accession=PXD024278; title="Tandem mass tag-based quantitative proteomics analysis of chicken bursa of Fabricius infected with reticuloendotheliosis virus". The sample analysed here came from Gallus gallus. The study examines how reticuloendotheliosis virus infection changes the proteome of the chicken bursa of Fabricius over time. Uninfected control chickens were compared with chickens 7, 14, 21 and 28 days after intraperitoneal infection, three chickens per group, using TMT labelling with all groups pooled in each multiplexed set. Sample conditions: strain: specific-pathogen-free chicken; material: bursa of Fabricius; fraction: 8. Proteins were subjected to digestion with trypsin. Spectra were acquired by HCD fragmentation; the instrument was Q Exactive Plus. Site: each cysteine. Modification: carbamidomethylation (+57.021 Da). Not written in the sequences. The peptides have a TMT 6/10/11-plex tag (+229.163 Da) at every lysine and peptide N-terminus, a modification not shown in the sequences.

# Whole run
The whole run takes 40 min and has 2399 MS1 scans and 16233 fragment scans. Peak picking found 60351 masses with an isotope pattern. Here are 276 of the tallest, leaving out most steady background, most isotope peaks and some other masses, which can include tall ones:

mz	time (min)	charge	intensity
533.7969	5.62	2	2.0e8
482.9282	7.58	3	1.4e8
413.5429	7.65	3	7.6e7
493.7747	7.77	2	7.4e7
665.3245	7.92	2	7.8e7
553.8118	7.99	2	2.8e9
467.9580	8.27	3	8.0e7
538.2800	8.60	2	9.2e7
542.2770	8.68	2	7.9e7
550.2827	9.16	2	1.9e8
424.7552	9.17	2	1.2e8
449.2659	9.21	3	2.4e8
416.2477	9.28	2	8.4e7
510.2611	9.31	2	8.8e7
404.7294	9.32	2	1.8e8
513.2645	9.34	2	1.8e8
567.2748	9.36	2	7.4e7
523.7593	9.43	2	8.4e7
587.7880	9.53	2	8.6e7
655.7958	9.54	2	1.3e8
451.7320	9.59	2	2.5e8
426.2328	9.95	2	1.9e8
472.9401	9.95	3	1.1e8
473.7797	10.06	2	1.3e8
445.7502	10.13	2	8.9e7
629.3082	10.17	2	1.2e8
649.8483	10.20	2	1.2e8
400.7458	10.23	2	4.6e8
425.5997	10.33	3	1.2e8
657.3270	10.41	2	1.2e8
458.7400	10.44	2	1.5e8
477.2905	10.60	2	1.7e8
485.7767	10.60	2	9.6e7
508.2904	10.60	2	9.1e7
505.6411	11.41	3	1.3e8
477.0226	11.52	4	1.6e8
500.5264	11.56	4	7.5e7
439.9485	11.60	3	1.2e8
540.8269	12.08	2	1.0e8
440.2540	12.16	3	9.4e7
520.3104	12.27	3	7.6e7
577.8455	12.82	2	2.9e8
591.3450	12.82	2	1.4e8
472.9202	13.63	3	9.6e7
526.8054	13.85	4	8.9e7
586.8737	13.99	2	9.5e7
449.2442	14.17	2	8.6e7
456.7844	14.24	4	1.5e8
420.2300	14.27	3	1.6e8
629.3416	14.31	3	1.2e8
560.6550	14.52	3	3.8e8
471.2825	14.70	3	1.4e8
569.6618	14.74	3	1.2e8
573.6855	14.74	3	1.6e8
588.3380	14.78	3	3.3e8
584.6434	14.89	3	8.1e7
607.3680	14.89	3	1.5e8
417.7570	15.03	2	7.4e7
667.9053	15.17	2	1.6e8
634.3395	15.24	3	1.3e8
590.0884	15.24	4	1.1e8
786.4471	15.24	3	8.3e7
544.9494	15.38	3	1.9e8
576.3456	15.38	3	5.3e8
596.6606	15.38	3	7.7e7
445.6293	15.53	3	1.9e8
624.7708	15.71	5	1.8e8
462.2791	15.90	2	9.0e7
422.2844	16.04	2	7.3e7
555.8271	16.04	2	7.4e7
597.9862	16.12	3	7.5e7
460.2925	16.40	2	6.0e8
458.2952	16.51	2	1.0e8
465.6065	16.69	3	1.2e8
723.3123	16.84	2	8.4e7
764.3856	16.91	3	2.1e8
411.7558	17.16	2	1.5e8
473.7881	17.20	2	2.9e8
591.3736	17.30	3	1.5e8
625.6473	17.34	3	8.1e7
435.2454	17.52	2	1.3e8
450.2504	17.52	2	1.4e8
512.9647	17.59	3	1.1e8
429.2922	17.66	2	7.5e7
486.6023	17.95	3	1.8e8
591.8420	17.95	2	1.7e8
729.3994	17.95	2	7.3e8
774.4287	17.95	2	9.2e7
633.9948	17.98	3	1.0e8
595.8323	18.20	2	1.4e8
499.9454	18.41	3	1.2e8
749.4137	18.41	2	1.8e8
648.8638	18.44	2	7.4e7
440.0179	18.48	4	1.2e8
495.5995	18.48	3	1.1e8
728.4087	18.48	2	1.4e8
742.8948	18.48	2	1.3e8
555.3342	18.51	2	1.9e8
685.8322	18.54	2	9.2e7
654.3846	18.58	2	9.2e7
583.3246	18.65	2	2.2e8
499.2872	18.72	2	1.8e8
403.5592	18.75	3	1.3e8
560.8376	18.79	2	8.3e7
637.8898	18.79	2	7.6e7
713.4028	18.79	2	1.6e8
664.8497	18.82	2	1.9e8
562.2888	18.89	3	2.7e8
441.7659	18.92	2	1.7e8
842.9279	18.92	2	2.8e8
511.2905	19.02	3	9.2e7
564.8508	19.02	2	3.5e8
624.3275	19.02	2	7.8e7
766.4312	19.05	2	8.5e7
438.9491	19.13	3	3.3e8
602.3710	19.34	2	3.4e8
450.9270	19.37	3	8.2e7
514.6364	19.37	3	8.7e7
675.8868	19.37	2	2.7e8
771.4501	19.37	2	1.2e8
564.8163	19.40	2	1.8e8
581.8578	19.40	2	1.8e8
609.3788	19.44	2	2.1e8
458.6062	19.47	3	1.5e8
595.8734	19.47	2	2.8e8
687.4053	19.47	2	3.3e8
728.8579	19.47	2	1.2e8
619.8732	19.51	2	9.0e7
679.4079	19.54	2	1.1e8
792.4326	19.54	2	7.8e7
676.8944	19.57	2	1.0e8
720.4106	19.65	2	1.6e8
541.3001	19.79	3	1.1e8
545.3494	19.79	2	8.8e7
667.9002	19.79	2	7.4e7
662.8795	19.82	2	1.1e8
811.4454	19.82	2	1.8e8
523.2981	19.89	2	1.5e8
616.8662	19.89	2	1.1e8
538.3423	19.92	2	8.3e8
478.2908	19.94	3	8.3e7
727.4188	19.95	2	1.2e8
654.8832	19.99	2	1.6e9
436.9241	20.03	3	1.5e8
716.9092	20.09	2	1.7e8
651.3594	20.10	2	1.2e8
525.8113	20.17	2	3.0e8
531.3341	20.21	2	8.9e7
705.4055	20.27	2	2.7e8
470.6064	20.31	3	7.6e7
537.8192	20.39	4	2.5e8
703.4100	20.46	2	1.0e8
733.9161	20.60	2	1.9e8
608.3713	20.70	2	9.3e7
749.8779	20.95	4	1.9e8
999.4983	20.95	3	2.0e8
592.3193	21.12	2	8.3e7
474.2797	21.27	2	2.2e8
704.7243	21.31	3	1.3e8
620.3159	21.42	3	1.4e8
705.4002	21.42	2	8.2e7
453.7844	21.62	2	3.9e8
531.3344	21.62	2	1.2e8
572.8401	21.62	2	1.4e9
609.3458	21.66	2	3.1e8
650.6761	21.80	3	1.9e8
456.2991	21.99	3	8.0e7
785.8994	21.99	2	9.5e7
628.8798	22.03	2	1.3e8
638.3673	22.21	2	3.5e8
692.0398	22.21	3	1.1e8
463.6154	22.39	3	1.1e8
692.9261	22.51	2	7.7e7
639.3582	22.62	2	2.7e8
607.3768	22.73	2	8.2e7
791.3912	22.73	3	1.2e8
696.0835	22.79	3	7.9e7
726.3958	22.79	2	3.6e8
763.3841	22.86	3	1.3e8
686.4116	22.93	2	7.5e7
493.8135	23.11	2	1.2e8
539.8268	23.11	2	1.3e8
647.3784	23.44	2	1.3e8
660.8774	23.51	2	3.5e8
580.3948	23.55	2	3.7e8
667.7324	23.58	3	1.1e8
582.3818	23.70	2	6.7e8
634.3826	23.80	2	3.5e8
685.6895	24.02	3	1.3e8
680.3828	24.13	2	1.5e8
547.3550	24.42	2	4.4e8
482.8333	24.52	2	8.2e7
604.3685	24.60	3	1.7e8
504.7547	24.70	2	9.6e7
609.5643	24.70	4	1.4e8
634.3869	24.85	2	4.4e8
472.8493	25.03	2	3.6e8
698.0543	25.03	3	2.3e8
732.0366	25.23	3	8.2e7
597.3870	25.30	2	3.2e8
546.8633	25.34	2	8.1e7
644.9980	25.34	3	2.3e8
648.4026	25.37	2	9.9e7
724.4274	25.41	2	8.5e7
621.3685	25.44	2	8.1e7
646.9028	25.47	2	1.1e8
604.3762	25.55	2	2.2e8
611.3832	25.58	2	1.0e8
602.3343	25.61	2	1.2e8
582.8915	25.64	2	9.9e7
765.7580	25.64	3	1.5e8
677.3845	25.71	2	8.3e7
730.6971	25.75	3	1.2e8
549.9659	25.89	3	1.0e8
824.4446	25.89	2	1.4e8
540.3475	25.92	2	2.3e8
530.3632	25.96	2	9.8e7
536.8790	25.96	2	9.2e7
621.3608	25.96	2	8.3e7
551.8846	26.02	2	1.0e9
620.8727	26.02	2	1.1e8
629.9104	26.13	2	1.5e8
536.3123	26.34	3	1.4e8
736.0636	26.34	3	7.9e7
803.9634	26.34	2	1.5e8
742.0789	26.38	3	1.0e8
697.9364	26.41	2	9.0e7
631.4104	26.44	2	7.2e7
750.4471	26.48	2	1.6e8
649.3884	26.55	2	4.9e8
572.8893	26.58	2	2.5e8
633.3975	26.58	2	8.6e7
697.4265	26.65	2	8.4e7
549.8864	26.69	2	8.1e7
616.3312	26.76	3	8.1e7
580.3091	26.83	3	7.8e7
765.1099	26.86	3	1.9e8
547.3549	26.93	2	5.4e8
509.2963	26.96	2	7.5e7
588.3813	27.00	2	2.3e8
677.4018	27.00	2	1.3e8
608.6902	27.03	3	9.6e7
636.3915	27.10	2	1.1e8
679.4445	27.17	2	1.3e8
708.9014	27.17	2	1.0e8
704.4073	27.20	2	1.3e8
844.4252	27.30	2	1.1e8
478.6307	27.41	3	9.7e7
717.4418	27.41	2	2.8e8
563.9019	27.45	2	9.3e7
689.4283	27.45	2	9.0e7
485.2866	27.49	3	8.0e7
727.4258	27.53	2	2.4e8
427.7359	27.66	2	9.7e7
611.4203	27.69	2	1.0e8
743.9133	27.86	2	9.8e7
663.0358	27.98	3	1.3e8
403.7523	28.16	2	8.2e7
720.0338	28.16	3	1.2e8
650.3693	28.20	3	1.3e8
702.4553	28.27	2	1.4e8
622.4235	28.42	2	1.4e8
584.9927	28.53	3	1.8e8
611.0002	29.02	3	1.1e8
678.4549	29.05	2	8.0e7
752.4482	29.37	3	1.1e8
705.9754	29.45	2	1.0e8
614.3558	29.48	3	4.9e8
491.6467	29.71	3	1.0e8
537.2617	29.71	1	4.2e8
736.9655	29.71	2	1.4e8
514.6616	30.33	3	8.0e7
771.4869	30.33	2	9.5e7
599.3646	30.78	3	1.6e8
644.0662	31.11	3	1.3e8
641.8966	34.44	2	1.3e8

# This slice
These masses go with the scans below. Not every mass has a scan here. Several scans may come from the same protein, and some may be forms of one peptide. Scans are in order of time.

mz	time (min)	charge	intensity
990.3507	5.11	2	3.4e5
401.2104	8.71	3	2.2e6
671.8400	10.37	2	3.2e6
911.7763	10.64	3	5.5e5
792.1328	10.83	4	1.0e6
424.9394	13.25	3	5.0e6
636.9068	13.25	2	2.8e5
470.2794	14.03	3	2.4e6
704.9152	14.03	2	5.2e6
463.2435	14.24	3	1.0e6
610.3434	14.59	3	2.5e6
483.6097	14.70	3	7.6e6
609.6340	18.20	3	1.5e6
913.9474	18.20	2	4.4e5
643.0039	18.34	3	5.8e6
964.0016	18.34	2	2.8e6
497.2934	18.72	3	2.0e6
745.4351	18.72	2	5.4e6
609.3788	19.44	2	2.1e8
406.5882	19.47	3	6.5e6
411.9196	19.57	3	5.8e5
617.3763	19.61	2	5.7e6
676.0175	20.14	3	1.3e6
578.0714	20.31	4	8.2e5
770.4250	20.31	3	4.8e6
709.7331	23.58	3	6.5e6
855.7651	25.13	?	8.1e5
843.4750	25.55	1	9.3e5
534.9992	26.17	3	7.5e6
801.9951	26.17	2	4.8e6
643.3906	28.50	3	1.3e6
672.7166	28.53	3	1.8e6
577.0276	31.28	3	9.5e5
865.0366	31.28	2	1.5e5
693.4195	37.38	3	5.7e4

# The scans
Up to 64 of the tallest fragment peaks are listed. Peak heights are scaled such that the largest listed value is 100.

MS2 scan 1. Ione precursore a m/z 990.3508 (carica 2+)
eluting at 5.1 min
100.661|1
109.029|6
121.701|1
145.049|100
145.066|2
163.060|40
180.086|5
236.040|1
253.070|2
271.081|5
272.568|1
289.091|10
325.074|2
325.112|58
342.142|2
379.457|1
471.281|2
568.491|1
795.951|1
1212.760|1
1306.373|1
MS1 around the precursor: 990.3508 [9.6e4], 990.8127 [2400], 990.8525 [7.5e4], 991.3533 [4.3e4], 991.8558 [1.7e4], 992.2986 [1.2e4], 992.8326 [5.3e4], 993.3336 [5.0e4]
Peak labels: none made
Top candidate: no reliable match

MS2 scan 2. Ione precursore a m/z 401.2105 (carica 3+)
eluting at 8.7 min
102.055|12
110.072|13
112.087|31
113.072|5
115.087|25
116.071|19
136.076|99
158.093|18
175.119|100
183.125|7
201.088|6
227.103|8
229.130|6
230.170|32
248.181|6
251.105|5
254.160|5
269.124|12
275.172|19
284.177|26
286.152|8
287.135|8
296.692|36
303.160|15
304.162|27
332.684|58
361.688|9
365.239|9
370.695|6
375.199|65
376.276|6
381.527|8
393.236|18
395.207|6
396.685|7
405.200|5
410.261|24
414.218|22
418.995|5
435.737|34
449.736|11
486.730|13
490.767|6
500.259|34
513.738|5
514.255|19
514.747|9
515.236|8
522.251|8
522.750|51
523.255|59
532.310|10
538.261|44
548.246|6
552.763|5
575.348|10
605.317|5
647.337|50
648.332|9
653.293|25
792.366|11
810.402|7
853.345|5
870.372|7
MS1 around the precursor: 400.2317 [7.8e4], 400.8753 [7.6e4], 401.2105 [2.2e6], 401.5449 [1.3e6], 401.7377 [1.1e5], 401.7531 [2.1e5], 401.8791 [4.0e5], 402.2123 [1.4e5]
Peak labels: 175.12 y1 +R, 304.16 y2 +E, 375.20 y3 +A, 538.26 y4 +Y, 653.29 y5 +D, 405.20 y6^2+ +R, 393.24 b1 +Y, 275.17 b2^2+ +R, 332.68 b3^2+ +D, 414.22 b4^2+ +Y, 449.74 b5^2+ +A, 514.26 b6^2+ +E, 158.09 y1-17, 286.15 y2-18, 287.14 y2-17, 792.37 y6-17, 396.69 y6-17^2+, 532.31 b2-17, 647.34 b3-17, 810.40 b4-17, 365.24 a1, 395.21 parent-18^3+, 201.09 int. AE, 102.06 immonium E, 112.09 immonium R-17, 136.08 immonium Y, 230.17 whole tag
Top candidate: YRDYAER 0.99
Source protein: Pre-mRNA 3'-end-processing factor FIP1 (FIP1L1, A0A8V0YQ64)

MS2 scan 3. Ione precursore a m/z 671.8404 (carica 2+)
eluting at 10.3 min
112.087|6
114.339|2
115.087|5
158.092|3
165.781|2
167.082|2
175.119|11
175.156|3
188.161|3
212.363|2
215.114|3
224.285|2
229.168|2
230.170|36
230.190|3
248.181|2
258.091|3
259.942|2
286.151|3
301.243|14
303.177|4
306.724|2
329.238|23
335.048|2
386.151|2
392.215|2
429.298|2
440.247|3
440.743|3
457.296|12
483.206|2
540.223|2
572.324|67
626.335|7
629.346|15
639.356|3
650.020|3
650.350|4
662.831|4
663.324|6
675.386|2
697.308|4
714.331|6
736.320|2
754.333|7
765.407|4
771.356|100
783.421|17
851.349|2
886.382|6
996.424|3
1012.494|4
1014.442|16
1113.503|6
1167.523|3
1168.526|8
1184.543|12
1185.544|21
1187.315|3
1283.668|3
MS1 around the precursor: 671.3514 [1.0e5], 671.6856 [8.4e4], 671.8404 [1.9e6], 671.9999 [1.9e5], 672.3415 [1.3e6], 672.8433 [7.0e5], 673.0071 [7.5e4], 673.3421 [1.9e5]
Peak labels: 175.12 y1 +R, 303.18 y3 +AG, 714.33 y7, 771.36 y8 +G, 886.38 y9 +D, 1014.44 y10 +Q, 329.24 b1 +V, 457.30 b2 +Q, 572.32 b3 +D, 629.35 b4 +G, 783.42 b6 +PG, 158.09 y1-17, 215.11 y2-17, 286.15 y3-17, 697.31 y7-17, 754.33 y8-17, 996.42 y10-18, 765.41 b6-18, 301.24 a1, 429.30 a2, 662.83 parent-18^2+, 663.32 parent-17^2+, 258.09 int. PC, 386.15 int. GPCA, 540.22 int. PGPCAG, 112.09 immonium R-17, 230.17 whole tag
Top candidate: VQDGPGPCAGR 0.99
Source protein: Soluble scavenger receptor cysteine-rich domain-containing protein SSC5D (DMBT1, A0A8V0XDU4)

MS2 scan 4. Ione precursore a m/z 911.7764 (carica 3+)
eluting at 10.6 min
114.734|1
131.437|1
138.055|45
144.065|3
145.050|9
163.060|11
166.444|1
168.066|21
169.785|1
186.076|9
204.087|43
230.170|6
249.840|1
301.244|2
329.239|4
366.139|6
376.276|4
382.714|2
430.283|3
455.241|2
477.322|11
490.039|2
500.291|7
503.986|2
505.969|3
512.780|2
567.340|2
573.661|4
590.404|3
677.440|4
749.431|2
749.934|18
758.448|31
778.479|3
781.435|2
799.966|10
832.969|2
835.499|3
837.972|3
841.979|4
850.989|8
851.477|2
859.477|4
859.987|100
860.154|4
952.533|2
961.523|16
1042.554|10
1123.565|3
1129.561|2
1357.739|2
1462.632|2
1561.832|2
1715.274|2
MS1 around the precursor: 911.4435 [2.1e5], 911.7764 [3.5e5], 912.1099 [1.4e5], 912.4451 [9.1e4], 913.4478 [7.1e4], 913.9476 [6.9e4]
Peak labels: 376.28 y1 +K, 477.32 y2 +T, 590.40 y3 +I, 677.44 y4 +S, 778.48 y5 +T, 835.50 y6 +G, 329.24 b1 +V, 430.28 b2 +T, 567.34 b3 +H, 455.24 b7-17^2+, 301.24 a1, 138.06 oxonium HexNAc fragment, 144.07 oxonium HexNAc fragment, 168.07 oxonium HexNAc-2H2O, 186.08 oxonium HexNAc-H2O, 204.09 oxonium HexNAc, 366.14 oxonium HexHexNAc, 505.97 Y0^3+, 573.66 Y1^3+, 758.45 Y0^2+, 859.99 Y1^2+, 961.52 Y2^2+, 1042.55 Y3^2+, 1123.57 Y4^2+, 230.17 whole tag
Top candidate: VTHN[+1216.4229]GTSITK as its M+1 isotope 0.90
Source protein: Ig lambda chain C region (P20763)

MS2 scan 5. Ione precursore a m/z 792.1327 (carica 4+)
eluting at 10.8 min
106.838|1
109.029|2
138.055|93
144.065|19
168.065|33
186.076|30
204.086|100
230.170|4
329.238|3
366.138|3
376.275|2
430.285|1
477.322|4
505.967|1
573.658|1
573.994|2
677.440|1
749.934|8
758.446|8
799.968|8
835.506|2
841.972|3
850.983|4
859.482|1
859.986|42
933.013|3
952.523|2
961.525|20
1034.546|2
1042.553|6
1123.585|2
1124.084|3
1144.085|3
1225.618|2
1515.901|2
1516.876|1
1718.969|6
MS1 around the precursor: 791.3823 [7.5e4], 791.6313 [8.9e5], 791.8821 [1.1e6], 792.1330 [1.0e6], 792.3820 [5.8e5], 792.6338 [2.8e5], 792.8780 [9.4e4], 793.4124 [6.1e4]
Peak labels: 376.28 y1 +K, 477.32 y2 +T, 677.44 y4 +SI, 835.51 y6 +GT, 329.24 b1 +V, 430.29 b2 +T, 1123.59 b9-17, 138.06 oxonium HexNAc fragment, 144.07 oxonium HexNAc fragment, 168.07 oxonium HexNAc-2H2O, 186.08 oxonium HexNAc-H2O, 204.09 oxonium HexNAc, 366.14 oxonium HexHexNAc, 505.97 Y0^3+, 573.66 Y1^3+, 758.45 Y0^2+, 859.99 Y1^2+, 933.01 Y1+Fuc^2+, 961.53 Y2^2+, 1034.55 Y2+Fuc^2+, 1042.55 Y3^2+, 1718.97 Y1, 230.17 whole tag, 573.99 Y1^3+ isotope
Top candidate: VTHN[+1647.6132]GTSITK as its M+2 isotope 0.90
Source protein: Ig lambda chain C region (P20763)

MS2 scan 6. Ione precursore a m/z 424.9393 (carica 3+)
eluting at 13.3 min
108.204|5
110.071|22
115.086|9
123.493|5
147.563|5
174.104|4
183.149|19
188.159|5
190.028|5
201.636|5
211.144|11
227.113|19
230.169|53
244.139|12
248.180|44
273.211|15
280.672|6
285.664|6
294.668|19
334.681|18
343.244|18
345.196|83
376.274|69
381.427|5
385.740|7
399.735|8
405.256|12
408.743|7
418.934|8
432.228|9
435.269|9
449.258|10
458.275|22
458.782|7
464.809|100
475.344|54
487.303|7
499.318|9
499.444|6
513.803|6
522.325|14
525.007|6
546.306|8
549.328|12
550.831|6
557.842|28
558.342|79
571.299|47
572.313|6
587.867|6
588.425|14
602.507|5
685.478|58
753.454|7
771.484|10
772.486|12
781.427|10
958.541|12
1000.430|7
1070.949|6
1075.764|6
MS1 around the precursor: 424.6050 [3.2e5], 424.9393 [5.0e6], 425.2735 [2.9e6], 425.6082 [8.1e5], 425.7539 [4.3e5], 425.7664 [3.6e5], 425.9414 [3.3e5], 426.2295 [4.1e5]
Peak labels: 376.27 y1 +K, 475.34 y2 +V, 588.43 y3 +L, 685.48 y4 +P, 343.24 y4^2+, 464.81 y6^2+ +SR, 345.20 b1 +N[+0.9840], 432.23 b2 +S, 294.67 b3^2+ +R, 399.74 b5^2+ +PL, 571.30 b3-17, 285.66 b3-18^2+, 334.68 b4-17^2+, 418.93 parent-18^3+, 183.15 int. PL-28, 211.14 int. PL, 244.14 int. SR, 230.17 whole tag
Top candidate: N[+0.9840]SRPLVK 0.99
Source protein: Ubiquitin recognition factor in ER-associated degradation protein 1 (UFD1, A0A8V0ZZT4)

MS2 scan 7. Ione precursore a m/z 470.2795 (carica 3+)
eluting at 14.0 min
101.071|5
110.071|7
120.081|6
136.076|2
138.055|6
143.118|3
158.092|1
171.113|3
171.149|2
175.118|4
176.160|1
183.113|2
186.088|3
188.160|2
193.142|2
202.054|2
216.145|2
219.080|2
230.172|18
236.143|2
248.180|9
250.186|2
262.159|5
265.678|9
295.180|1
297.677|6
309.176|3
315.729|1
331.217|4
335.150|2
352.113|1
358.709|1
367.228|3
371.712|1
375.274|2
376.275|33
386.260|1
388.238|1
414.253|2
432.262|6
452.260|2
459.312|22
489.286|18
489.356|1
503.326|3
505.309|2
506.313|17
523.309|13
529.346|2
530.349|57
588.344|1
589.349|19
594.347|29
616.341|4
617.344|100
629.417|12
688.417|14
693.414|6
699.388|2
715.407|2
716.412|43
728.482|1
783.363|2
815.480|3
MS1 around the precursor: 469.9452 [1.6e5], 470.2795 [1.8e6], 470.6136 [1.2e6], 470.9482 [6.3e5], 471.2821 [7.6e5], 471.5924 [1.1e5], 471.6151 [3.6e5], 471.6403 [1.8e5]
Peak labels: 376.28 y1 +K, 523.31 y2 +M[+15.9949], 262.16 y2^2+, 594.35 y3 +A, 297.68 y3^2+, 693.41 y4 +V, 331.22 b1 +T, 432.26 b2 +T, 489.29 b3 +G, 617.34 b4 +Q, 716.41 b5 +V, 815.48 b6 +V, 459.31 y2-64, 530.35 y3-64, 265.68 y3-64^2+, 629.42 y4-64, 728.48 y5-64, 452.26 y6-17^2+, 414.25 b2-18, 699.39 b5-17, 589.35 a4, 688.42 a5, 143.12 int. VA-28, 158.09 int. GQ-28, 171.11 int. VA, 186.09 int. GQ, 219.08 int. AM[+15.9949], 101.07 immonium Q, 230.17 whole tag
Top candidate: TTGQVVAM[+15.9949]K 0.99
Source protein: Cyclin-dependent kinase 1 (CDK1, P13863)

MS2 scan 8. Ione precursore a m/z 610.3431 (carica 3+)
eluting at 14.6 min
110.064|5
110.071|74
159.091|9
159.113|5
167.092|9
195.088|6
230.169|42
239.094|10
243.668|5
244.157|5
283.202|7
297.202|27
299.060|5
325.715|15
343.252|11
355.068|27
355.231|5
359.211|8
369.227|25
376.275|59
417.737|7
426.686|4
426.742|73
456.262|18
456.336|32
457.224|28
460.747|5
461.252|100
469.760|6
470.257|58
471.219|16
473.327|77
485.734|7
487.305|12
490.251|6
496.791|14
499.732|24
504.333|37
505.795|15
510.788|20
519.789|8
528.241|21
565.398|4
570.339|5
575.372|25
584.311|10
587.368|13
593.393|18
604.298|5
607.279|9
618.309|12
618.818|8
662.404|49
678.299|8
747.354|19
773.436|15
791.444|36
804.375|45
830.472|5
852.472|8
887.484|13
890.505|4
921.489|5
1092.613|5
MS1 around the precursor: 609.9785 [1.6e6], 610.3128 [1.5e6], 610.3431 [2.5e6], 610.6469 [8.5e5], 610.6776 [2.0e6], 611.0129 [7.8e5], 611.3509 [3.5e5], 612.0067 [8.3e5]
Peak labels: 376.28 y1 +K, 504.33 y2 +Q, 575.37 y3 +A, 662.40 y4 +S, 791.44 y5 +E, 890.51 y6 +V, 618.82 y10^2+, 343.25 b1 +I, 456.34 b2 +I, 593.39 b3 +H, 297.20 b3^2+, 325.72 b4^2+ +G, 369.23 b5^2+ +S, 852.47 b6 +D, 426.74 b6^2+, 470.26 b7^2+ +S, 519.79 b8^2+ +V, 584.31 b9^2+ +E, 487.31 y2-17, 244.16 y2-17^2+, 773.44 y5-18, 417.74 b6-18^2+, 921.49 b7-18, 461.25 b7-18^2+, 510.79 b8-18^2+, 565.40 a3, 167.09 int. HG-28, 195.09 int. HG, 110.07 immonium H, 230.17 whole tag
Top candidate: IIHGSDSVESAQK 0.99
Source protein: Nucleoside diphosphate kinase (O57535)

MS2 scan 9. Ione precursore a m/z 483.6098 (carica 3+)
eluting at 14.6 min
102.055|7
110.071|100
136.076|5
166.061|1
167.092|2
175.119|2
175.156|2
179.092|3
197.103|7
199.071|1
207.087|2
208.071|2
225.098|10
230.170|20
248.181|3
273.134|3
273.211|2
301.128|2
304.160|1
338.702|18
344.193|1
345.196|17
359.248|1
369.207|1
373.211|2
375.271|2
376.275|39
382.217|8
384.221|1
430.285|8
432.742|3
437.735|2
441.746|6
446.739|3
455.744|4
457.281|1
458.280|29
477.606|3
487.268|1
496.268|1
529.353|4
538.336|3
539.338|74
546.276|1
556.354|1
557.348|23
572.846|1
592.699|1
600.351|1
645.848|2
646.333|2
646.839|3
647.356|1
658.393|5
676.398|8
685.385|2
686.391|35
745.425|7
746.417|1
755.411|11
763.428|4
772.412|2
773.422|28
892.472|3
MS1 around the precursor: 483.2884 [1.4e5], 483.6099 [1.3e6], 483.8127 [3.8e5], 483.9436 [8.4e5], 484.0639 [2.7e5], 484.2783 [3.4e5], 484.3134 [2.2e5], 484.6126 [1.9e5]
Peak labels: 376.28 y1 +K, 539.34 y2 +Y, 676.40 y3 +H, 338.70 y3^2+, 763.43 y4 +S, 382.22 y4^2+, 892.47 y5 +E, 446.74 y5^2+, 496.27 y6^2+ +V, 345.20 b1 +D, 458.28 b2 +I, 557.35 b3 +V, 686.39 b4 +E, 773.42 b5 +S, 455.74 b6^2+ +H, 359.25 y1-17, 745.43 y4-18, 373.21 y4-18^2+, 437.74 y5-18^2+, 487.27 y6-18^2+, 755.41 b5-18, 430.29 a2, 529.35 a3, 658.39 a4, 477.61 parent-18^3+, 197.10 int. SH-28, 207.09 int. SH-18, 225.10 int. SH, 273.13 int. HY-28, 301.13 int. HY, 102.06 immonium E, 110.07 immonium H, 136.08 immonium Y, 230.17 whole tag
Top candidate: DIVESHYK 0.99
Source protein: Glutamine synthetase (GSL, A0A1L1RZG8)

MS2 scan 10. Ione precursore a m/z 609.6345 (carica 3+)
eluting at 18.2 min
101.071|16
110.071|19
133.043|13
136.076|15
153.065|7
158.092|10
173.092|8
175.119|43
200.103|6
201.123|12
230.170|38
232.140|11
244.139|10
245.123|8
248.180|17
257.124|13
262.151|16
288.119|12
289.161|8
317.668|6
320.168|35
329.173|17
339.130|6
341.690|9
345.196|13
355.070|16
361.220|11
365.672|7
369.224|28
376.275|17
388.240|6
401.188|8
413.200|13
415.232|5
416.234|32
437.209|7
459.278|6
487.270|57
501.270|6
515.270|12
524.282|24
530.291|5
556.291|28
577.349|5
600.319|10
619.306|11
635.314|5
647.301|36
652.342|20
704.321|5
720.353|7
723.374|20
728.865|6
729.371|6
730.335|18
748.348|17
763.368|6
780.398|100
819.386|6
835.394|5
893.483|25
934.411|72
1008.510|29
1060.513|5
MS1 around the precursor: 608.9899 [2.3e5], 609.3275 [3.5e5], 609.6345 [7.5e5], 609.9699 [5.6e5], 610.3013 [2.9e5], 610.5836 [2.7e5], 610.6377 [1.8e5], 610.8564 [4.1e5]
Peak labels: 175.12 y1 +R, 262.15 y2 +S, 361.22 y3 +V, 524.28 y4 +Y, 652.34 y5 +Q, 723.37 y6 +A, 780.40 y7 +G, 893.48 y8 +L, 1008.51 y9 +D, 345.20 b1 +D, 416.23 b2 +A, 487.27 b3 +A, 647.30 b4 +C, 748.35 b5 +T, 819.39 b6 +A, 934.41 b7 +D, 158.09 y1-17, 244.14 y2-18, 245.12 y2-17, 635.31 y5-17, 317.67 y5-18^2+, 763.37 y7-17, 730.34 b5-18, 388.24 a2, 459.28 a3, 619.31 a4, 720.35 a5, 173.09 int. TA, 200.10 int. AQ, 257.12 int. GAQ, 288.12 int. TAD, 101.07 immonium Q, 133.04 immonium C(cam), 136.08 immonium Y, 230.17 whole tag
Top candidate: DAACTADLGAQYVSR 0.99
Source protein: Renalase, FAD-dependent amine oxidase (RNLS, A0A8V0ZRP4)

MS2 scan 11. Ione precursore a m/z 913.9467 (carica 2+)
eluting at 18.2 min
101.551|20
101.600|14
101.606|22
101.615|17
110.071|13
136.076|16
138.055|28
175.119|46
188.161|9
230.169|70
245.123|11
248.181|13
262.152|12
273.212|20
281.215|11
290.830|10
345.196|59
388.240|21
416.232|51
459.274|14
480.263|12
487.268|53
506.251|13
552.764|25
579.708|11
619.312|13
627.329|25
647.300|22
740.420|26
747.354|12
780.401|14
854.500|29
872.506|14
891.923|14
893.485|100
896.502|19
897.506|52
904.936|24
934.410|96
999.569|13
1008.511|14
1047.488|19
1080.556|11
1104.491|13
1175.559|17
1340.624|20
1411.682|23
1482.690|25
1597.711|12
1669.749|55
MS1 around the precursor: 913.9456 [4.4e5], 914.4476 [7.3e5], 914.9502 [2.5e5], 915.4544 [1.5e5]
Same neutral mass as scan 10, at another charge and at about the same time. The peaks in common include scan 10's b3, b4, b7, y1, y2, y7, y8 and y9.
Peak labels: 175.12 y1 +R, 262.15 y2 +S, 780.40 y7, 893.49 y8 +L, 1008.51 y9 +D, 1340.62 y12 +CTA, 1411.68 y13 +A, 1482.69 y14 +A, 345.20 b1 +D, 416.23 b2 +A, 487.27 b3 +A, 647.30 b4 +C, 934.41 b7 +TAD, 1047.49 b8 +L, 1175.56 b10 +GA, 245.12 y2-17, 388.24 a2, 459.27 a3, 904.94 parent-18^2+, 136.08 immonium Y, 230.17 whole tag
Top candidate: DAACTADLGAQYVSR 0.99
Source protein: Renalase, FAD-dependent amine oxidase (RNLS, A0A8V0ZRP4)

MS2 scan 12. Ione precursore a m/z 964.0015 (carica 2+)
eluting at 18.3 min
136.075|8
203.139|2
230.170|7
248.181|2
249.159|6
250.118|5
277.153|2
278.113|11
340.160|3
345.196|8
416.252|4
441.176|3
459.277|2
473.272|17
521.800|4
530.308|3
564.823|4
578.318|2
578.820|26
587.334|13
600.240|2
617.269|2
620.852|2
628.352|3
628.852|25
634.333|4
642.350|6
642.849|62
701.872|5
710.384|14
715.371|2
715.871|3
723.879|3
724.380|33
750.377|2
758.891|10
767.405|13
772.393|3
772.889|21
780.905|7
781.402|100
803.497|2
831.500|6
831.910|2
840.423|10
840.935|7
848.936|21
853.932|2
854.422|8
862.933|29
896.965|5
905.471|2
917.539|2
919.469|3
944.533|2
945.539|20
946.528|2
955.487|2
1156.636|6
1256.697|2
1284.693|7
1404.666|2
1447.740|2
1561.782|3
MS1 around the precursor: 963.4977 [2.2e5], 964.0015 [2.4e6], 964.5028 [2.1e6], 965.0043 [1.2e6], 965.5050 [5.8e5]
Peak labels: 203.14 y2 +IA, 345.20 b1 +D, 831.50 b3 +KE, 945.54 b4 +N, 1156.64 b6 +PN, 578.82 b6^2+, 1284.69 b7 +Q, 642.85 b7^2+, 724.38 b8^2+ +Y, 781.40 b9^2+ +N, 862.93 b10^2+ +Y, 919.47 b11^2+ +I, 634.33 b7-17^2+, 715.37 b8-18^2+, 715.87 b8-17^2+, 772.39 b9-18^2+, 772.89 b9-17^2+, 853.93 b10-18^2+, 854.42 b10-17^2+, 803.50 a3, 917.54 a4, 1256.70 a7, 955.49 parent-17^2+, 249.16 int. YI-28, 250.12 int. YN-28, 277.15 int. YI, 278.11 int. YN, 340.16 int. PNQ, 441.18 int. YNY, 617.27 int. PNQYN, 136.08 immonium Y, 230.17 whole tag
Top candidate: DKENPNQYNYIA 0.99
Source protein: Cullin-4B (CUL4B, A0A8V0YLW8)

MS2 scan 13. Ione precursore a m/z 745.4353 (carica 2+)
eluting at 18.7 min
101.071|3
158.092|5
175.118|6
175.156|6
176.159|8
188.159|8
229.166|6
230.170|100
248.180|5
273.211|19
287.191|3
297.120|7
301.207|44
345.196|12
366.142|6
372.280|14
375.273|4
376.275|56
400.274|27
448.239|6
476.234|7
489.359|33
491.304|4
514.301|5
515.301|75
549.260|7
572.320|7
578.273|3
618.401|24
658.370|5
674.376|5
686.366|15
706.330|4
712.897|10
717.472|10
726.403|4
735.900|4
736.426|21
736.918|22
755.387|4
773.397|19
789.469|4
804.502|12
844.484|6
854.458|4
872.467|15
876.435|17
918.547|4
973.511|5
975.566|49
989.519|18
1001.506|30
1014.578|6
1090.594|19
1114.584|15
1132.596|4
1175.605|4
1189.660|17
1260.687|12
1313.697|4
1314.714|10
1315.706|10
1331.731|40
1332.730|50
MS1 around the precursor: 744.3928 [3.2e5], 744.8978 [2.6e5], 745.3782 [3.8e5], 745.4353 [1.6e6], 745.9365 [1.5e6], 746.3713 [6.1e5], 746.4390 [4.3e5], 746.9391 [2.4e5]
Peak labels: 376.28 y1 +K, 489.36 y2 +L, 618.40 y3 +E, 717.47 y4 +V, 804.50 y5 +S, 918.55 y6 +N, 975.57 y7 +G, 1090.59 y8 +D, 1189.66 y9 +V, 301.21 b1 +A, 400.27 b2 +V, 515.30 b3 +D, 572.32 b4 +G, 686.37 b5 +N, 773.40 b6 +S, 872.47 b7 +V, 1001.51 b8 +E, 1114.58 b9 +L, 755.39 b6-18, 854.46 b7-18, 273.21 a1, 372.28 a2, 658.37 a5, 973.51 a8, 736.43 parent-18^2+, 736.92 parent-17^2+, 230.17 whole tag
Top candidate: AVDGNSVELK 0.99
Source protein: Heterogeneous nuclear ribonucleoprotein A0 (HNRNPA0, F1NCI5)

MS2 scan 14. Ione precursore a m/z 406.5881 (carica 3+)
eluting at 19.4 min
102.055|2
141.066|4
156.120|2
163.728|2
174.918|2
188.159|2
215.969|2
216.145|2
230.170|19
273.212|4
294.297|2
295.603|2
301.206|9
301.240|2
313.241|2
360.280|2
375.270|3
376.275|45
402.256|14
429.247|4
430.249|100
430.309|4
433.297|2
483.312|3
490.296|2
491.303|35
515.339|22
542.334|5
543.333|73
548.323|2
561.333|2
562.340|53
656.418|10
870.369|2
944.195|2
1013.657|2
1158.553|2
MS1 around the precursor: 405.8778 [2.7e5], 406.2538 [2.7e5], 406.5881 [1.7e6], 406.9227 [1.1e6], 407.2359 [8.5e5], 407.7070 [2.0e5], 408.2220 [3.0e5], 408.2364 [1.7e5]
Peak labels: 376.28 y1 +K, 491.30 y2 +D, 562.34 y3 +A, 301.21 b1 +A, 430.25 b2 +E, 543.33 b3 +I, 656.42 b4 +I, 273.21 a1, 402.26 a2, 515.34 a3, 102.06 immonium E, 230.17 whole tag
Top candidate: AEIIADK 0.99
Source protein: Heterogeneous nuclear ribonucleoprotein A0 (HNRNPA0, F1NCI5)

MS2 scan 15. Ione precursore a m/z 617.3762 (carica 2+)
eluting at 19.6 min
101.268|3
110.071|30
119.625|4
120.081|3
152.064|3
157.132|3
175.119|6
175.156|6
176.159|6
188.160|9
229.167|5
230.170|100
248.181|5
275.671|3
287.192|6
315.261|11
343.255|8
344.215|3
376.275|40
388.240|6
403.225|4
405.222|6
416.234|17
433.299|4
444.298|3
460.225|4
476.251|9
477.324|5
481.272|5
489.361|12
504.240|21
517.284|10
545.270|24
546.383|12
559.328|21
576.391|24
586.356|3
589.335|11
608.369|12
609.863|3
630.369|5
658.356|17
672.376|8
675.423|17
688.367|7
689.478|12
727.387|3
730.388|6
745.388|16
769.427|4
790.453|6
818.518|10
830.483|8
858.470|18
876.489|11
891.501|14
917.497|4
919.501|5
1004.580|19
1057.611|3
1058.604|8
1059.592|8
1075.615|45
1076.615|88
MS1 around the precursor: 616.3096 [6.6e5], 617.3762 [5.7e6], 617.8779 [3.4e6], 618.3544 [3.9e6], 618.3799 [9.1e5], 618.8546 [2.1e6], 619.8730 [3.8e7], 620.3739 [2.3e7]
Peak labels: 376.28 y1 +K, 489.36 y2 +L, 546.38 y3 +G, 675.42 y4 +E, 790.45 y5 +D, 891.50 y6 +T, 343.26 b1 +L, 444.30 b2 +T, 559.33 b3 +D, 688.37 b4 +E, 745.39 b5 +G, 858.47 b6 +L, 727.39 b5-18, 315.26 a1, 830.48 a6, 608.37 parent-18^2+, 230.17 whole tag
Top candidate: LTDEGLK 0.90
Source protein: F-box and leucine rich repeat protein 17 (A0A8V0Y4J4)

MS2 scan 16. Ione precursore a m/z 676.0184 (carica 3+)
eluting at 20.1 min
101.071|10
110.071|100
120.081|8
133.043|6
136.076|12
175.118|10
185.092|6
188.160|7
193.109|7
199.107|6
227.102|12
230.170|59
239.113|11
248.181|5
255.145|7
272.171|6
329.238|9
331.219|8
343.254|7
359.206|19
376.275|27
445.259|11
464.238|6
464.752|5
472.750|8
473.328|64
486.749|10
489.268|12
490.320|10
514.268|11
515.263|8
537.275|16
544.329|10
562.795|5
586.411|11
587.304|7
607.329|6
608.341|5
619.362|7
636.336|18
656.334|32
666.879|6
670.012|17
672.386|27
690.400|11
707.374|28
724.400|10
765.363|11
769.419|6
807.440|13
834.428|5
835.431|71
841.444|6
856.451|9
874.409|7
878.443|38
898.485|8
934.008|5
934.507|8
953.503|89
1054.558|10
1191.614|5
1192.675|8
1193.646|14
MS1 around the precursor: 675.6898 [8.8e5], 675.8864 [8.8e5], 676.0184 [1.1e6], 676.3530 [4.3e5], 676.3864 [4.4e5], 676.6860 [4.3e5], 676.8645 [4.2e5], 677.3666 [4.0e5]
Peak labels: 175.12 y1 +R, 272.17 y2 +P, 359.21 y3 +S, 656.33 y6 +PAE, 769.42 y7 +L, 856.45 y8 +S, 953.50 y9 +P, 1054.56 y10 +T, 1191.61 y11 +H, 464.24 y13^3+ +AQ, 329.24 b1 +V, 489.27 b2 +C, 636.34 b3 +F, 707.37 b4 +A, 835.43 b5 +Q, 486.75 b6^2+ +H, 537.28 b7^2+ +T, 834.43 b13^2+, 255.15 y2-17, 587.30 y11-18^2+, 608.34 a3, 807.44 a5, 670.01 parent-18^3+, 185.09 int. PS, 199.11 int. TP, 239.11 int. HT, 101.07 immonium Q, 110.07 immonium H, 120.08 immonium F, 133.04 immonium C(cam), 230.17 whole tag
Top candidate: VCFAQHTPSLPAESPR 0.90

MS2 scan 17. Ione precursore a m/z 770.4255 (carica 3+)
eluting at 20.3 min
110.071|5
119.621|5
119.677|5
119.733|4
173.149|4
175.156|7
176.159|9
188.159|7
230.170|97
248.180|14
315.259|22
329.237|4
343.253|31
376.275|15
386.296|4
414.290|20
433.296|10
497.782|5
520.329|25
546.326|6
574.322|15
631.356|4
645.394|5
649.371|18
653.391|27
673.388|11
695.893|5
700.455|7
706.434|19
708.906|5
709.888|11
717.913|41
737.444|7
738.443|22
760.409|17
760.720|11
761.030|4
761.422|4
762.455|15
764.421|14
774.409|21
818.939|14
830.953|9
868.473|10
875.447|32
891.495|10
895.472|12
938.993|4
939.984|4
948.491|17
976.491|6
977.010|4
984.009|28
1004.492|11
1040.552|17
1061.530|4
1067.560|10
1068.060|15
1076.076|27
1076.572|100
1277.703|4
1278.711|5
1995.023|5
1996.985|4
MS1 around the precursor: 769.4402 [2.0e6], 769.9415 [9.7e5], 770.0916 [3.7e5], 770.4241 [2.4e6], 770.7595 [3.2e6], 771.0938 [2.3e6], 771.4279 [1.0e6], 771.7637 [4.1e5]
Peak labels: 376.28 y1 +K, 433.30 y2 +G, 520.33 y3 +S, 649.37 y4 +E, 762.46 y5 +I, 891.50 y6 +E, 653.39 y8^2+ +GK, 717.91 y9^2+ +E, 818.94 y11^2+ +SD, 868.47 y12^2+ +V, 948.49 y13^2+ +C, 984.01 y14^2+ +A, 343.25 b1 +L, 414.29 b2 +A, 574.32 b3 +C, 673.39 b4 +V, 875.45 b6 +SD, 1004.49 b7 +E, 709.89 b9^2+ +GK, 774.41 b10^2+ +E, 830.95 b11^2+ +I, 895.47 b12^2+ +E, 938.99 b13^2+ +S, 631.36 y4-18, 708.91 y9-18^2+, 939.98 y13-17^2+, 315.26 a1, 386.30 a2, 546.33 a3, 645.39 a4, 976.49 a7, 764.42 parent-18^3+, 230.17 whole tag
Top candidate: LACVSDEGKEIESGK 0.99
Source protein: DIS3 homolog, exosome endoribonuclease and 3'-5' exoribonuclease (DIS3, A0A8V0X405)

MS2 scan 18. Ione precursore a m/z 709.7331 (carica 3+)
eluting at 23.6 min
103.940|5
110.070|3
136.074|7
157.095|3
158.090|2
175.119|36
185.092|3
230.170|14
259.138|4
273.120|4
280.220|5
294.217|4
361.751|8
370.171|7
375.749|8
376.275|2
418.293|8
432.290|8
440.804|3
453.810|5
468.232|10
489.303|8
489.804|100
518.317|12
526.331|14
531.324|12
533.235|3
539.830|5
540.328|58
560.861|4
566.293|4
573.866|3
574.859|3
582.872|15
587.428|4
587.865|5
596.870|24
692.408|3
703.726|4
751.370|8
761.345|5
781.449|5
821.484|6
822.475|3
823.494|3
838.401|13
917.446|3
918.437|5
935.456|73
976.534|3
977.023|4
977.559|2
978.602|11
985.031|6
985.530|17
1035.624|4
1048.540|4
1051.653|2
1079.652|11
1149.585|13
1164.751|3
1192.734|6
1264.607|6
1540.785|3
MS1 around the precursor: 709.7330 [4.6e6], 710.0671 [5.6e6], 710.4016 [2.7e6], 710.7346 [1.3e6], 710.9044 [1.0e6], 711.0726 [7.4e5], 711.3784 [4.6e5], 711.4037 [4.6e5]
Peak labels: 175.12 y1 +R, 566.29 y4 +YLD, 751.37 y6 +GQ, 838.40 y7 +S, 935.46 y8 +P, 468.23 y8^2+, 1048.54 y9 +I, 1149.59 y10 +T, 1264.61 y11 +D, 587.43 b1 +K, 294.22 b1^2+, 375.75 b2^2+ +Y, 432.29 b3^2+ +L, 978.60 b4 +D, 489.80 b4^2+, 1079.65 b5 +T, 540.33 b5^2+, 1192.73 b6 +I, 596.87 b6^2+, 781.45 b10^2+, 158.09 y1-17, 273.12 y2-17, 917.45 y8-18, 918.44 y8-17, 531.32 b5-18^2+, 587.87 b6-18^2+, 1051.65 a5, 703.73 parent-18^3+, 157.10 int. PS-28, 185.09 int. PS, 370.17 int. PSGQ, 533.24 int. PSGQY, 136.07 immonium Y, 230.17 whole tag
Top candidate: KYLDTIPSGQYLDR 0.99
Source protein: Cyclin-dependent kinase 1 (CDK1, P13863)

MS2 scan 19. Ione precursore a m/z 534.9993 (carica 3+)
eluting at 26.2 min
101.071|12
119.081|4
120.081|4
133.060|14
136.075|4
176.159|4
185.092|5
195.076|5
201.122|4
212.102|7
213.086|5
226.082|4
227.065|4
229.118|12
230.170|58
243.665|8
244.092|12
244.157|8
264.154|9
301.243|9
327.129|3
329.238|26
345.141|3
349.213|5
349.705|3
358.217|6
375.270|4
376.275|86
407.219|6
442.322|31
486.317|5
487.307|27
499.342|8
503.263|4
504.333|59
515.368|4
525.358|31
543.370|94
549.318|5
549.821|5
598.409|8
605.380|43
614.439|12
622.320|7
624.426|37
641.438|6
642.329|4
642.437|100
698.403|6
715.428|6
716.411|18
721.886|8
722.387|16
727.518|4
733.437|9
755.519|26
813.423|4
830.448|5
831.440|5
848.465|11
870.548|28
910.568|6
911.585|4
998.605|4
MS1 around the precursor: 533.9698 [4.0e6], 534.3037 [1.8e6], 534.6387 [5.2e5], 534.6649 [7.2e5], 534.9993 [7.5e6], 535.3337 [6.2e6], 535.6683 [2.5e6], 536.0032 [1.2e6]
Peak labels: 376.28 y1 +K, 504.33 y2 +Q, 605.38 y3 +T, 733.44 y4 +Q, 848.47 y5 +N[+0.9840], 329.24 b1 +V, 442.32 b2 +L, 543.37 b3 +T, 642.44 b4 +V, 755.52 b5 +I, 870.55 b6 +N[+0.9840], 998.61 b7 +Q, 487.31 y2-17, 244.16 y2-17^2+, 715.43 y4-18, 716.41 y4-17, 358.22 y4-18^2+, 830.45 y5-18, 831.44 y5-17, 525.36 b3-18, 624.43 b4-18, 301.24 a1, 614.44 a4, 201.12 int. TV, 229.12 int. IN[+0.9840], 244.09 int. N[+0.9840]Q, 327.13 int. N[+0.9840]QT-18, 345.14 int. N[+0.9840]QT, 101.07 immonium Q, 230.17 whole tag
Top candidate: VLTVIN[+0.9840]QTQK 0.99
Source protein: Large ribosomal subunit protein uL29 (RPL35, Q98TF7)

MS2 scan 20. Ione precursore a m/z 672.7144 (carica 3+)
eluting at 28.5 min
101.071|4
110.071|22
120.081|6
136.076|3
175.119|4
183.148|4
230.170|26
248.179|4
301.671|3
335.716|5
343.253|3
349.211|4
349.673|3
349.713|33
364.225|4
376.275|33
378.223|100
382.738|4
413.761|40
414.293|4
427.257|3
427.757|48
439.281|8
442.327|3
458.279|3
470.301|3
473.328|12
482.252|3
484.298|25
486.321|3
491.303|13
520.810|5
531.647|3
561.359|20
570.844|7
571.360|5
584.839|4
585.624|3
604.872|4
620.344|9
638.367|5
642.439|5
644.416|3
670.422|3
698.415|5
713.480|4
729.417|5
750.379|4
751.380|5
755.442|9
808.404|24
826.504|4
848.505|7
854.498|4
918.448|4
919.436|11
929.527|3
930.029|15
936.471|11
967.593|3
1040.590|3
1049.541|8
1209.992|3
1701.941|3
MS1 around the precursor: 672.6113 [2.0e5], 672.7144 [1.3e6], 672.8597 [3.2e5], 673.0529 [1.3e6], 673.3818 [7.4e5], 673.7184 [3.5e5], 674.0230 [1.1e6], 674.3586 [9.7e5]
Peak labels: 376.28 y1 +K, 491.30 y2 +D, 620.34 y3 +E, 751.38 y4 +M, 808.40 y5 +G, 936.47 y6 +Q, 1049.54 y7 +L, 343.25 b1 +L, 414.29 b2 +A, 561.36 b3 +F, 698.42 b4 +H, 349.71 b4^2+, 755.44 b5 +G, 378.22 b5^2+, 854.50 b6 +V, 427.76 b6^2+, 967.59 b7 +L, 484.30 b7^2+, 604.87 b9^2+ +LQ, 301.67 y3-18^2+, 918.45 y6-18, 919.44 y6-17, 670.42 a4, 101.07 immonium Q, 110.07 immonium H, 120.08 immonium F, 230.17 whole tag
Top candidate: LAFHGVLLQGMEDK 0.99
Source protein: Selenocysteine-specific elongation factor (EEFSEC, A0A3Q3AKC4)

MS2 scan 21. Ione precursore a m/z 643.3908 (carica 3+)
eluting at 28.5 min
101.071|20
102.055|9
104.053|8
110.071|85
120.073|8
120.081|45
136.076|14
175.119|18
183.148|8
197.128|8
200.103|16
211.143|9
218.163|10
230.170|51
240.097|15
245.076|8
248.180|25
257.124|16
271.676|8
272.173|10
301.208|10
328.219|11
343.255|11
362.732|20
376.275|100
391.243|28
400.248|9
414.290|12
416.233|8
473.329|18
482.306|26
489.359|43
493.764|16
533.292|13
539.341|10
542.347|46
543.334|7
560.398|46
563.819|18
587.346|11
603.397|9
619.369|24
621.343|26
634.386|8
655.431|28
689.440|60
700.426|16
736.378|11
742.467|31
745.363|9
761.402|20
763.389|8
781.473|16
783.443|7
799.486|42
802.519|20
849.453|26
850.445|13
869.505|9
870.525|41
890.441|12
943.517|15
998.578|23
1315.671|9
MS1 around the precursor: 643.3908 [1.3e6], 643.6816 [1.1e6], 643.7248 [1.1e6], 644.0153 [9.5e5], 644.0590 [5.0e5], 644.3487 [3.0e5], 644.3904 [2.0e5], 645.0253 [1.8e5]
Peak labels: 376.28 y1 +K, 489.36 y2 +L, 560.40 y3 +A, 689.44 y4 +E, 802.52 y5 +L, 301.21 b1 +A, 414.29 b2 +I, 542.35 b3 +Q, 655.43 b4 +L, 742.47 b5 +S, 799.49 b6 +G, 870.53 b7 +A, 998.58 b8 +Q, 781.47 b6-18, 257.12 int. GAQ, 101.07 immonium Q, 102.06 immonium E, 230.17 whole tag
Top candidate: AIQLSGAQQLEALK 0.99
Source protein: COP9 signalosome complex subunit 4 (RCJMB04_15i11, Q5ZJV0)

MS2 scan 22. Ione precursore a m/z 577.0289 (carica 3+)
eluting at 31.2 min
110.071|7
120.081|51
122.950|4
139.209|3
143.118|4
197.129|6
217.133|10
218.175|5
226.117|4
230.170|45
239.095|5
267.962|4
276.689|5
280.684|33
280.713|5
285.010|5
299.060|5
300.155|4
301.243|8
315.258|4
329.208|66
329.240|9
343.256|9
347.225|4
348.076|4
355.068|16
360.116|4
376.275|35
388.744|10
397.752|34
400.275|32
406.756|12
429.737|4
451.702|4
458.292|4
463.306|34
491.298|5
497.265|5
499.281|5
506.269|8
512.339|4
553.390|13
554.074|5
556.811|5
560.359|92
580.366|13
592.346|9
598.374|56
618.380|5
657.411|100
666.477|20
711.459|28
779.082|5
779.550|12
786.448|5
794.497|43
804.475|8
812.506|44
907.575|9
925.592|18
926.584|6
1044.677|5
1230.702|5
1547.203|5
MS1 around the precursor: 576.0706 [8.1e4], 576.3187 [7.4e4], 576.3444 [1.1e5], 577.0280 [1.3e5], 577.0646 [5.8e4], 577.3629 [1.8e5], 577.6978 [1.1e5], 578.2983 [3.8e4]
Peak labels: 376.28 y1 +K, 463.31 y2 +S, 560.36 y3 +P, 280.68 y3^2+, 657.41 y4 +P, 329.21 y4^2+, 804.48 y5 +F, 329.24 b1 +V, 400.28 b2 +A, 598.37 b4 +PT, 711.46 b5 +I, 812.51 b6 +T, 925.59 b7 +L, 580.37 b4-18, 794.50 b6-18, 907.58 b7-18, 301.24 a1, 120.08 immonium F, 230.17 whole tag
Top candidate: VAPTITLFPPSK 0.99
Source protein: Ig lambda chain C region (P20763)

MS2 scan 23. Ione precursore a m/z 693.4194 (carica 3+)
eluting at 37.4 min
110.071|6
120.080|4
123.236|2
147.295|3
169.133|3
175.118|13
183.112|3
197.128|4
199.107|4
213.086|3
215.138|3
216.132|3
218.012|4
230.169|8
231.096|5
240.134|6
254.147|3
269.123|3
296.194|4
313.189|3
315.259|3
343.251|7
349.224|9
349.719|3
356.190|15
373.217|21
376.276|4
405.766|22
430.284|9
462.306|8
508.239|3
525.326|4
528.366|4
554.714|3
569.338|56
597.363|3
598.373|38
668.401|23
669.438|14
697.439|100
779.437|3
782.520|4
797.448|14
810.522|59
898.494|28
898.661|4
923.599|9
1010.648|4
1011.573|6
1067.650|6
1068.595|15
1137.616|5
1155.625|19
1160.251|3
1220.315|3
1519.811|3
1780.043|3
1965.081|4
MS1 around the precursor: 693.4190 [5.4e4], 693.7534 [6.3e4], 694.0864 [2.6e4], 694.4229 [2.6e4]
Peak labels: 175.12 y1 +R, 373.22 y3 +PT, 569.34 y5 +PV, 668.40 y6 +V, 797.45 y7 +E, 898.49 y8 +T, 1011.57 y9 +L, 1068.60 y10 +G, 1155.63 y11 +S, 343.25 b1 +L, 430.28 b2 +S, 598.37 b4 +PA, 697.44 b5 +V, 810.52 b6 +L, 923.60 b7 +L, 1010.65 b8 +S, 1067.65 b9 +G, 356.19 y3-17, 779.44 y7-18, 1137.62 y11-18, 315.26 a1, 169.13 int. VP-28, 197.13 int. VP, 199.11 int. PT, 213.09 int. TE-18, 215.14 int. LT, 231.10 int. TE, 296.19 int. VPV, 230.17 whole tag
Top candidate: LSPAVLLSGLTEVPVPTR 0.99
Source protein: Anion exchange protein (SLC4A7, A0A3Q2UMA3)

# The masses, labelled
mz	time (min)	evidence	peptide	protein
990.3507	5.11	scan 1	no label	-
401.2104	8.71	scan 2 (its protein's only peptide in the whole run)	YRDYAER	FIP1L1 (rests on one peptide)
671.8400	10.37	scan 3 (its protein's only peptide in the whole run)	VQDGPGPCAGR	DMBT1 (rests on one peptide)
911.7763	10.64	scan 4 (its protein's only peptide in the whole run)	VTHN[+1216.4229]GTSITK as its M+1 isotope	Ig lambda chain C region (P20763) (rests on one peptide)
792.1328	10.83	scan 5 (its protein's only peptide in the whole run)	VTHN[+1647.6132]GTSITK as its M+2 isotope	Ig lambda chain C region (P20763) (rests on one peptide)
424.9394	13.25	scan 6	N[+0.9840]SRPLVK	UFD1
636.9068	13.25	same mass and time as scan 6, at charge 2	N[+0.9840]SRPLVK	UFD1
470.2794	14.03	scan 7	TTGQVVAM[+15.9949]K	CDK1
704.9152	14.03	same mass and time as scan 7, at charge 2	TTGQVVAM[+15.9949]K	CDK1
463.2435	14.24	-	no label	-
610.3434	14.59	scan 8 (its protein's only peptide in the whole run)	IIHGSDSVESAQK	Nucleoside diphosphate kinase (O57535) (rests on one peptide)
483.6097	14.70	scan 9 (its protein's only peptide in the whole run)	DIVESHYK	GSL (rests on one peptide)
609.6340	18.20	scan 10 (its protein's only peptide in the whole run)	DAACTADLGAQYVSR	RNLS (rests on one peptide)
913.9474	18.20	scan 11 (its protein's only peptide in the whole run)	DAACTADLGAQYVSR	RNLS (rests on one peptide)
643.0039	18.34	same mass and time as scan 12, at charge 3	DKENPNQYNYIA	CUL4B
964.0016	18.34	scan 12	DKENPNQYNYIA	CUL4B
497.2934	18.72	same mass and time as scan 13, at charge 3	AVDGNSVELK	HNRNPA0
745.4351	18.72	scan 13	AVDGNSVELK	HNRNPA0
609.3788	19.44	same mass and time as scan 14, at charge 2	AEIIADK	HNRNPA0
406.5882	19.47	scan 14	AEIIADK	HNRNPA0
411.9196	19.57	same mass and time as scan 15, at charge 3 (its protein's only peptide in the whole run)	LTDEGLK	F-box and leucine rich repeat protein 17 (A0A8V0Y4J4) (rests on one peptide)
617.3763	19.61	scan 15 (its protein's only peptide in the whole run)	LTDEGLK	F-box and leucine rich repeat protein 17 (A0A8V0Y4J4) (rests on one peptide)
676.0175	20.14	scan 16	VCFAQHTPSLPAESPR	-
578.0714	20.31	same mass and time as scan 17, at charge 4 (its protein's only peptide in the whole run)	LACVSDEGKEIESGK	DIS3 (rests on one peptide)
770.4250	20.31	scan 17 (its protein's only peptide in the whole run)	LACVSDEGKEIESGK	DIS3 (rests on one peptide)
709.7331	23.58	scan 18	KYLDTIPSGQYLDR	CDK1
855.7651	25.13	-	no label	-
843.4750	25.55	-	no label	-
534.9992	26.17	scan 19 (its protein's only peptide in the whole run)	VLTVIN[+0.9840]QTQK	RPL35 (rests on one peptide)
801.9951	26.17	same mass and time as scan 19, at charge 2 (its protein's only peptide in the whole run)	VLTVIN[+0.9840]QTQK	RPL35 (rests on one peptide)
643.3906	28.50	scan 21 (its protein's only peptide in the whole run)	AIQLSGAQQLEALK	COP9 signalosome complex subunit 4 (Q5ZJV0) (rests on one peptide)
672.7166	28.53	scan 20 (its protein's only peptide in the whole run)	LAFHGVLLQGMEDK	EEFSEC (rests on one peptide)
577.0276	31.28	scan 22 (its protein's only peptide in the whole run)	VAPTITLFPPSK	Ig lambda chain C region (P20763) (rests on one peptide)
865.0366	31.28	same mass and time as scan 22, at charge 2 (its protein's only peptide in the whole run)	VAPTITLFPPSK	Ig lambda chain C region (P20763) (rests on one peptide)
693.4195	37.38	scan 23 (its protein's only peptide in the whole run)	LSPAVLLSGLTEVPVPTR	SLC4A7 (rests on one peptide)

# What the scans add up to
- Scans 4, 5 and 22: 2 peptides of Ig lambda chain C region (P20763). These scans cover residues 4-15 and 87-96 of its 103 residues.
- Scans 7 and 18: 2 peptides of Cyclin-dependent kinase 1 (CDK1, P13863). These scans cover residues 25-33 and 89-102 of its 303 residues.
- Scans 13 and 14: 2 peptides of Heterogeneous nuclear ribonucleoprotein A0 (HNRNPA0, F1NCI5). These scans cover residues 71-80 and 127-133 of its 307 residues.